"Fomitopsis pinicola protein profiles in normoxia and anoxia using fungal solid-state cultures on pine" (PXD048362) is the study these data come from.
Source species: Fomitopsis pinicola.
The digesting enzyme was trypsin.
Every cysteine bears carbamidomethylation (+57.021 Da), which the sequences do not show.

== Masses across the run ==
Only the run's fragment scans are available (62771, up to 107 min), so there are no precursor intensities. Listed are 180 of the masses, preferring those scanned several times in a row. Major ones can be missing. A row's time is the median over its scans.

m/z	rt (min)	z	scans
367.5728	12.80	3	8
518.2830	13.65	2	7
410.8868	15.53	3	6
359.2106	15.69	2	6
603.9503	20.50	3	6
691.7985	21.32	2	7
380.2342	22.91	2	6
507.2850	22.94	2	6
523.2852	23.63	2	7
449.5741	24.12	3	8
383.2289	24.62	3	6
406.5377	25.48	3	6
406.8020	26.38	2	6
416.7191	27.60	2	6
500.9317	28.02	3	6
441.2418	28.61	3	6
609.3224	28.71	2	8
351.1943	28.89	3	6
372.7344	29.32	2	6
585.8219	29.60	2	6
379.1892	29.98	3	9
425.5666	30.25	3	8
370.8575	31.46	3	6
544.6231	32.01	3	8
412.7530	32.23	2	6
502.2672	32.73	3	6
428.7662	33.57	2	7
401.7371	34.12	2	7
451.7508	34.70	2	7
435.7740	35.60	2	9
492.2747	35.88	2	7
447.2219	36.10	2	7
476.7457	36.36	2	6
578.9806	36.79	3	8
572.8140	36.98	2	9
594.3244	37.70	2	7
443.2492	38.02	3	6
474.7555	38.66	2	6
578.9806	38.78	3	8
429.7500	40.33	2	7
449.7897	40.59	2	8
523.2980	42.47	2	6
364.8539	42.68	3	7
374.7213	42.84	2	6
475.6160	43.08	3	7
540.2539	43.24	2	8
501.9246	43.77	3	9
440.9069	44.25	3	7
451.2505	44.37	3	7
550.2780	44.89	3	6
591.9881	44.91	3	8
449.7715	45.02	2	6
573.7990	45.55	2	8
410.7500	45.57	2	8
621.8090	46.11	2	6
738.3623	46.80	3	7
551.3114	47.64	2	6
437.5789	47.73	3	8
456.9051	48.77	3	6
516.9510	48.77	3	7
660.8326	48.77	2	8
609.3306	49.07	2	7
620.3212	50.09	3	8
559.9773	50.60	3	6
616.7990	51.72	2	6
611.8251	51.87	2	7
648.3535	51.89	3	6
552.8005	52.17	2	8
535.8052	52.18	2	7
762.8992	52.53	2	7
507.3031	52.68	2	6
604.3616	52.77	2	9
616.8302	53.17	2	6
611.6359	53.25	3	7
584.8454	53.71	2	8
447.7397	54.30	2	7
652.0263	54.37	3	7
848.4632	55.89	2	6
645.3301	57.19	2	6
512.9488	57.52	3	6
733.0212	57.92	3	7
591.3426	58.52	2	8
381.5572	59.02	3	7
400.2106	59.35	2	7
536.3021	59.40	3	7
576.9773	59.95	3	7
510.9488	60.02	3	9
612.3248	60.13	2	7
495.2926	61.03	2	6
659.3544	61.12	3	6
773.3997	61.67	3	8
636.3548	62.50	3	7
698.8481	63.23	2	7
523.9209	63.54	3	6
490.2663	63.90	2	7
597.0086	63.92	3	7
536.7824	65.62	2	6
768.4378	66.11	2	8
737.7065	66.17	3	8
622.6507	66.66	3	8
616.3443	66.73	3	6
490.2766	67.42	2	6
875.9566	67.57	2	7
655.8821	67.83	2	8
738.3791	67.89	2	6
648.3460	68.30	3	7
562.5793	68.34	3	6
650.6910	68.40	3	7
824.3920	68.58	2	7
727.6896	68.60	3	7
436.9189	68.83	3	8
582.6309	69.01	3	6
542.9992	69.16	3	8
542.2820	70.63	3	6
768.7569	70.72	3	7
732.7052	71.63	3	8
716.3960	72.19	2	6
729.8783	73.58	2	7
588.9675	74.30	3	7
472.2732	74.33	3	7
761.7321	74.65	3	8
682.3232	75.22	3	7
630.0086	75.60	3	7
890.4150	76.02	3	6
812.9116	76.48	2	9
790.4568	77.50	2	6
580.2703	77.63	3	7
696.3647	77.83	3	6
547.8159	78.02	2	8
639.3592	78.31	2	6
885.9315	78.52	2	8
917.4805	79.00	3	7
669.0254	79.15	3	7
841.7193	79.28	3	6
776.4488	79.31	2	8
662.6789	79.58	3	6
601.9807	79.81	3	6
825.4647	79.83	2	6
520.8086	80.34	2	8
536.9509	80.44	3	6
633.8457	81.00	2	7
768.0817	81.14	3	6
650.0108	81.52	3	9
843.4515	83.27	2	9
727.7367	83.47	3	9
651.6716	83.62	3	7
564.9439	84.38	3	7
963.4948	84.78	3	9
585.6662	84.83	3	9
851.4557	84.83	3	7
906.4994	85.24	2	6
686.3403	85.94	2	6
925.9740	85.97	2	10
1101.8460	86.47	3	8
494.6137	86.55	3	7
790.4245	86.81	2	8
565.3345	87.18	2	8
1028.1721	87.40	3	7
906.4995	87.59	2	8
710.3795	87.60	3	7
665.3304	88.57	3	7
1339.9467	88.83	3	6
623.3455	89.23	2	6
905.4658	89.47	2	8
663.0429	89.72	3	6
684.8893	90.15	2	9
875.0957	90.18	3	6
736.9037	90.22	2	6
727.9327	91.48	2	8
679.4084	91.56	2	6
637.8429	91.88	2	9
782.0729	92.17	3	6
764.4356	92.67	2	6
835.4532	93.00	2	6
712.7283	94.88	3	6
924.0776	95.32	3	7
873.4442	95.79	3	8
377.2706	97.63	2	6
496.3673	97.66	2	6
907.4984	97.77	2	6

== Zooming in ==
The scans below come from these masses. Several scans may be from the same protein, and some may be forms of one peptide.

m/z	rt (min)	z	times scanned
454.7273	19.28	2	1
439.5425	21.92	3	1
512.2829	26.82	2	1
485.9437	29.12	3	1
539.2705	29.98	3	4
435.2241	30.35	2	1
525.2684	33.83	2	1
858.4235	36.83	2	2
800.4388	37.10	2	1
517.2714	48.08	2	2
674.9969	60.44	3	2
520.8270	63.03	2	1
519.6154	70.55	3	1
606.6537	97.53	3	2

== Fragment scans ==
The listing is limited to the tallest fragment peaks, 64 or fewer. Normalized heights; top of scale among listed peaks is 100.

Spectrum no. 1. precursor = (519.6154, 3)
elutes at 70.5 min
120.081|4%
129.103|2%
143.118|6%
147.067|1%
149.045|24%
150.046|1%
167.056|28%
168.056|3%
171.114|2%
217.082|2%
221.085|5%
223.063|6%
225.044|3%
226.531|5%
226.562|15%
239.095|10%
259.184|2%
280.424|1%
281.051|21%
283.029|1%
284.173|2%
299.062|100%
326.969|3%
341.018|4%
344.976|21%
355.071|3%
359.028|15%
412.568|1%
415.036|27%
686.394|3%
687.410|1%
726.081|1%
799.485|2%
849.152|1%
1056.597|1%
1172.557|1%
Fragment matches: 120.081 Imm-F, 129.103 y1-H2O, 143.118 a2, 171.114 b2, 284.173 y2, 686.394 y6, 799.485 y7
Putative IDs:
#1 GLLTDEELGFVVHK (confidence 90%)

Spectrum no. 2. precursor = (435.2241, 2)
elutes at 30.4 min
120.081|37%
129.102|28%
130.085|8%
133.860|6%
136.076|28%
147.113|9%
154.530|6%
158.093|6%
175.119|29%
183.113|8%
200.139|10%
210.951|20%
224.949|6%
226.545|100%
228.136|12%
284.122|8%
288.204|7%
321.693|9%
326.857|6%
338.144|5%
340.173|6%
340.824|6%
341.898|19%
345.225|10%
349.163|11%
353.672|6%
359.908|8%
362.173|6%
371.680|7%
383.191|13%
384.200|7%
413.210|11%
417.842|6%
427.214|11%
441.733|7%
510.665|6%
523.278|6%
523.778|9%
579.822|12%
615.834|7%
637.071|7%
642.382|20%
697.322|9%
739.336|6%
Fragment matches: 158.093 y1-NH3, 175.119 y1, 200.139 a2, 228.136 b2, 288.204 y2, 345.225 y3, 739.336 y6-NH3
Putative IDs:
#1 LNCHGIR (confidence 35%)

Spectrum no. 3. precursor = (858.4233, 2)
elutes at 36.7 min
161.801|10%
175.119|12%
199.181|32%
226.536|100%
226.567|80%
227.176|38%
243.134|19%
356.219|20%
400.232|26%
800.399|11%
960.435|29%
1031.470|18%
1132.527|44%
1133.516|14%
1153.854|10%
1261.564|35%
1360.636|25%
Fragment matches: 175.119 y1, 199.181 a2, 227.176 b2, 243.134 internal-LE, 356.219 b3, 400.232 y3, 800.399 y7, 960.435 y8, 1031.470 y9, 1132.527 y10, 1261.564 y11, 1360.636 y12
Putative IDs:
#1 LLEVETACTNGQPQR (confidence 99%)

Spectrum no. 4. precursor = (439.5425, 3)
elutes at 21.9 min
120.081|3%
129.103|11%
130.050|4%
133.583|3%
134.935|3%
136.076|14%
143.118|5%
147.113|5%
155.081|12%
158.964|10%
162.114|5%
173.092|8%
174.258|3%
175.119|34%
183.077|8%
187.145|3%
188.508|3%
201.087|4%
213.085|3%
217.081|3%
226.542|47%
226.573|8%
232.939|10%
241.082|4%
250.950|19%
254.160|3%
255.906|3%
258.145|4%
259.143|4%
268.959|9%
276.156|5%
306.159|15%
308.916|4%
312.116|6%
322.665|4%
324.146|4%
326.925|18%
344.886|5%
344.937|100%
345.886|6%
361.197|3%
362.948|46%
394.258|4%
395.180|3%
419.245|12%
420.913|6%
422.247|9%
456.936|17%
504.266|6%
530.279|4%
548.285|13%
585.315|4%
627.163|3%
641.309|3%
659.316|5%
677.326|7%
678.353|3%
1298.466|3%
Fragment matches: -
Putative IDs: unidentified

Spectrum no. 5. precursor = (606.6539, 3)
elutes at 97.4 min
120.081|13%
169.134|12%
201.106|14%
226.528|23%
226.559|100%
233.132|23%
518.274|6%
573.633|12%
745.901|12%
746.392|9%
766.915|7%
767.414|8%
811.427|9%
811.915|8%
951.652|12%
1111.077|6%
Fragment matches: 120.081 Imm-F, 169.134 a2, 518.274 y8^2+, 573.633 y15^3+, 745.901 y13^2+, 811.427 y14^2+
Putative IDs:
#1 VPMAEAALEDVRELFK (confidence 60%)

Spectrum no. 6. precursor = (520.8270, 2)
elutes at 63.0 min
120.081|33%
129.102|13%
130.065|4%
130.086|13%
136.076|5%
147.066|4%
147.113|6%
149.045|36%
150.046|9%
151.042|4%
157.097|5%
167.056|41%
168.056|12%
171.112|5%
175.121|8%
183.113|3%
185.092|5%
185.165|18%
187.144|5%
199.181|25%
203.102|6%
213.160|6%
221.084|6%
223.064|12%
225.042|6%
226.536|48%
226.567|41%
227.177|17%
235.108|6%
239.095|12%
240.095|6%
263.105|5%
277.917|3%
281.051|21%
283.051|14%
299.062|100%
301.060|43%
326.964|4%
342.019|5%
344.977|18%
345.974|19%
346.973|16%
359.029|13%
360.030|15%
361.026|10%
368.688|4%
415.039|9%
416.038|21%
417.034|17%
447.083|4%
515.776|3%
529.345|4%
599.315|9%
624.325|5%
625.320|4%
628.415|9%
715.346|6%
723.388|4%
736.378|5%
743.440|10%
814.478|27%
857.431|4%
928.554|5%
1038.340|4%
Fragment matches: 175.121 y1, 199.181 a2, 227.177 b2, 529.345 y5, 628.415 y6, 743.440 y7, 814.478 y8
Putative IDs:
#1 LLADVIVAAR (confidence 90%)

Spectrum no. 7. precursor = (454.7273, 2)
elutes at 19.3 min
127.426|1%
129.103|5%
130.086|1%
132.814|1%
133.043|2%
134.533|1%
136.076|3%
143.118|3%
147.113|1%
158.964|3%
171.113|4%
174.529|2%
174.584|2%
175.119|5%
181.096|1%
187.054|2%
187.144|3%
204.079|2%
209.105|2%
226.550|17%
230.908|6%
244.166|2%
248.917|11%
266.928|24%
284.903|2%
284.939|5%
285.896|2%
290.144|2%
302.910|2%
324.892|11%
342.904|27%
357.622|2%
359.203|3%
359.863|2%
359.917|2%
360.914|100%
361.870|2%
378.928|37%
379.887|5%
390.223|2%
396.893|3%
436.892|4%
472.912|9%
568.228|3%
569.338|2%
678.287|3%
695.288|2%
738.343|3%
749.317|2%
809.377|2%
Fragment matches: 136.076 Imm-Y, 143.118 a2, 171.113 b2, 175.119 y1, 290.144 y2, 568.228 y4, 738.343 y6, 809.377 y7
Putative IDs:
#1 VAAVYDDR (confidence 90%)

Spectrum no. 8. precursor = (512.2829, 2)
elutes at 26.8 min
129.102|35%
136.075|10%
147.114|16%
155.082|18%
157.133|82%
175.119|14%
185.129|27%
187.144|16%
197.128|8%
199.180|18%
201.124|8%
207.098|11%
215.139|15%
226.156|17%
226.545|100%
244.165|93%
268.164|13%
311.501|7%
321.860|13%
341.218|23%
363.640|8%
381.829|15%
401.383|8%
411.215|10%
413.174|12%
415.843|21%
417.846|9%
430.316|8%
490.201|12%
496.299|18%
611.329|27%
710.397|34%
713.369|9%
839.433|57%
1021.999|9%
Fragment matches: 157.133 a2, 175.119 y1, 185.129 b2, 411.215 y7-H2O^2+, 496.299 y4, 611.329 y5, 710.397 y6, 839.433 y7
Putative IDs:
#1 AIEVDAHLR (confidence 95%)

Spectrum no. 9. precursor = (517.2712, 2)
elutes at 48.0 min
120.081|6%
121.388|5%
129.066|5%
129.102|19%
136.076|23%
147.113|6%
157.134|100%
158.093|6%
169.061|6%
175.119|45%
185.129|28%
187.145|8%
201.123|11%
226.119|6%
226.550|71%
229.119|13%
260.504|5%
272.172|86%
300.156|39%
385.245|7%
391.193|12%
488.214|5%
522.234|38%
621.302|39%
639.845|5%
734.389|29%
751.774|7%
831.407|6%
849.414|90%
Fragment matches: 157.134 a2, 158.093 y1-NH3, 175.119 y1, 185.129 b2, 201.123 internal-ID-CO, 229.119 internal-ID, 300.156 b3, 391.193 y3, 522.234 y4, 621.302 y5, 734.389 y6, 831.407 y7-H2O, 849.414 y7
Putative IDs:
#1 AIDLVMSER (confidence 99%)

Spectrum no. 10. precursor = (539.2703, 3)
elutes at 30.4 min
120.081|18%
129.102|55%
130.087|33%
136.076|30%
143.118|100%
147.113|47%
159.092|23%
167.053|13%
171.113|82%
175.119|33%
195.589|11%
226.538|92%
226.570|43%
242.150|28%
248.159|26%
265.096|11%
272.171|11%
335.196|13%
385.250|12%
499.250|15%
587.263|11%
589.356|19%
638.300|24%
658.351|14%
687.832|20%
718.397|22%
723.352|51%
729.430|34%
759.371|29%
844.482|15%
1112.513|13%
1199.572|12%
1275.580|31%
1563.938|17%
Fragment matches: 129.102 y1-H2O, 130.087 y1-NH3, 136.076 Imm-Y, 143.118 a2, 147.113 y1, 159.092 y3-H2O^2+, 171.113 b2, 242.150 b3, 248.159 y2, 335.196 y3, 499.250 y8^2+, 638.300 y10^2+, 687.832 y11^2+, 723.352 y12^2+, 1112.513 y9, 1275.580 y10
Putative IDs:
#1 VAAVYDDRVEYSTK (confidence 99%)

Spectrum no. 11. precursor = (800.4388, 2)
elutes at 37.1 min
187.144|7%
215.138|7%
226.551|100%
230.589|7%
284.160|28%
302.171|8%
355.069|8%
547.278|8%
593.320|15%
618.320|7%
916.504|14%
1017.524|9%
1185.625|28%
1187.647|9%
Fragment matches: 187.144 a2, 215.138 b2, 284.160 b3-H2O, 302.171 b3, 547.278 y5, 593.320 y12^2+, 618.320 y6, 1017.524 y10, 1185.625 y12
Putative IDs:
#1 ITSLPATAQVASQQGK (confidence 90%)

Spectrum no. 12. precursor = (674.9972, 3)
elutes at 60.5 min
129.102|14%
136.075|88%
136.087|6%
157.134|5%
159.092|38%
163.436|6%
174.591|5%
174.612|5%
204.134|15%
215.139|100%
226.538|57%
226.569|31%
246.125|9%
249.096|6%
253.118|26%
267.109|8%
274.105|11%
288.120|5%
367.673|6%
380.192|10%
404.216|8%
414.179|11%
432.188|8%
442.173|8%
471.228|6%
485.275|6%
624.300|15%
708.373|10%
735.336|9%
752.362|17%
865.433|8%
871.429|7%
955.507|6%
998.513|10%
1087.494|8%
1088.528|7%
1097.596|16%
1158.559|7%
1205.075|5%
Fragment matches: 129.102 y1-H2O, 136.075 Imm-Y, 204.134 y2, 249.096 b2-H2O, 267.109 b2, 288.120 internal-SEA, 367.673 y7-H2O^2+, 380.192 b3, 404.216 y4, 471.228 b8-NH3^2+, 624.300 y6, 708.373 b6, 735.336 y7-NH3, 752.362 y7, 865.433 y8, 871.429 b7, 1087.494 b9, 1158.559 b10
Putative IDs:
#1 EHILNTYSEAIQGYAEGK (confidence 99%)

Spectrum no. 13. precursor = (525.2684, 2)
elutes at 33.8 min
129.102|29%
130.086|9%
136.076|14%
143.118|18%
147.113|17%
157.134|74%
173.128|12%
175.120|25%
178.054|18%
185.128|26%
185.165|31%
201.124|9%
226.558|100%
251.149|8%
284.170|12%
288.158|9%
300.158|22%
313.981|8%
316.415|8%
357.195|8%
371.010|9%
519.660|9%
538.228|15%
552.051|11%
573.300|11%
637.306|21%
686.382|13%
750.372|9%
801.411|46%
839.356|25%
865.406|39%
Against scan 9, this peptide measures about 15.99 Da heavier. Shared peaks include scan 9's b2, b3 and y1. Moved by the same mass: that scan's y4 to 538.228, y5 to 637.306, y6 to 750.372, y7 to 865.406.
Fragment matches: 157.134 a2, 175.120 y1, 185.128 b2, 300.158 b3, 538.228 y4, 573.300 y5-CH4SO, 637.306 y5, 686.382 y6-CH4SO, 750.372 y6, 801.411 y7-CH4SO, 865.406 y7
Putative IDs:
#1 AIDLVM[+15.9949]SER (confidence 99%)

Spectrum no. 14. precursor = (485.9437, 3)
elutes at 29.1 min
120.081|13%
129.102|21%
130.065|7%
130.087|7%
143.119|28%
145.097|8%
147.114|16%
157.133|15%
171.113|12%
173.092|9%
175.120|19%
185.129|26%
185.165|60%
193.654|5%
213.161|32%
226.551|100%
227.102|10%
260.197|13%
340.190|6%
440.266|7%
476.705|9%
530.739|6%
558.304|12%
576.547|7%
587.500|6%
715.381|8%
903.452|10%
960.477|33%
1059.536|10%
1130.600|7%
Fragment matches: 129.102 y1-H2O, 130.087 y1-NH3, 147.114 y1, 185.165 a2, 213.161 b2, 440.266 y4, 715.381 y7, 903.452 y9, 960.477 y10, 1059.536 y11, 1130.600 y12
Putative IDs:
#1 LVIAVGSTSSTHGVK (confidence 99%)

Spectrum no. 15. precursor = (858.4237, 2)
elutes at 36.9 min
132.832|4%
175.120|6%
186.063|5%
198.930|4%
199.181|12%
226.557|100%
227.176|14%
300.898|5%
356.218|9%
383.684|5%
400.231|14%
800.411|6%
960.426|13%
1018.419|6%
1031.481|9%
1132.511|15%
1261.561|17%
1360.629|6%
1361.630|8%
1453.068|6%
The same precursor as scan 3 and at about the same time. Recurring here: that scan's y1, y3, y7, y8, y9, y10, y11 and y12.
Fragment matches: 175.120 y1, 199.181 a2, 227.176 b2, 356.218 b3, 400.231 y3, 800.411 y7, 960.426 y8, 1031.481 y9, 1132.511 y10, 1261.561 y11, 1360.629 y12, 1361.630 y12 iso1
Putative IDs:
#1 LLEVETACTNGQPQR (confidence 99%)

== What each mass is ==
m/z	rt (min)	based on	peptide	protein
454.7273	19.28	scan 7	VAAVYDDR	FAD/NAD-binding domain-containing protein (S8F070)
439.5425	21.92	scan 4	unknown	-
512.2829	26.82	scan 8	AIEVDAHLR	FAD/NAD-binding domain-containing protein (S8F070)
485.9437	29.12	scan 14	LVIAVGSTSSTHGVK	FAD/NAD-binding domain-containing protein (S8F070)
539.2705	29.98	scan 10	VAAVYDDRVEYSTK	FAD/NAD-binding domain-containing protein (S8F070)
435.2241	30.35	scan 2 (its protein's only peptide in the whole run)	LNCHGIR (only a guess)	Uncharacterized protein (A0A165S4S8), if the peptide is right (rests on one peptide)
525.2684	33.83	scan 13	AIDLVM[+15.9949]SER	FAD/NAD-binding domain-containing protein (S8F070)
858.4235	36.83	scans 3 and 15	LLEVETACTNGQPQR	FAD/NAD-binding domain-containing protein (S8F070)
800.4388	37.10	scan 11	ITSLPATAQVASQQGK	FAD/NAD-binding domain-containing protein (S8F070)
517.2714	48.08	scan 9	AIDLVMSER	FAD/NAD-binding domain-containing protein (S8F070)
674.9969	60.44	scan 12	EHILNTYSEAIQGYAEGK	FAD/NAD-binding domain-containing protein (S8F070)
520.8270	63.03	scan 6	LLADVIVAAR	MMS19 nucleotide excision repair protein (S8EEL9)
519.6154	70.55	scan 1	GLLTDEELGFVVHK	MMS19 nucleotide excision repair protein (S8EEL9)
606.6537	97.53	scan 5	VPMAEAALEDVRELFK (uncertain)	FAD/NAD-binding domain-containing protein (S8F070), if the peptide is right

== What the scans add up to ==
- Scans 1 and 6: 2 peptides of MMS19 nucleotide excision repair protein (FOMPIDRAFT_1142982, S8EEL9, Fomitopsis schrenkii). These scans cover residues 404-413 and 467-480 of its 1043 residues.
- Scans 3, 7, 8, 9, 10, 11, 12, 13, 14 and 15: 8 peptides of FAD/NAD-binding domain-containing protein (FOMPIDRAFT_97467, S8F070, Fomitopsis schrenkii). These scans cover residues 230-253, 261-275, 364-381, 395-408, 451-459 and 557-572 of its 675 residues. Scan 5 may belong here too.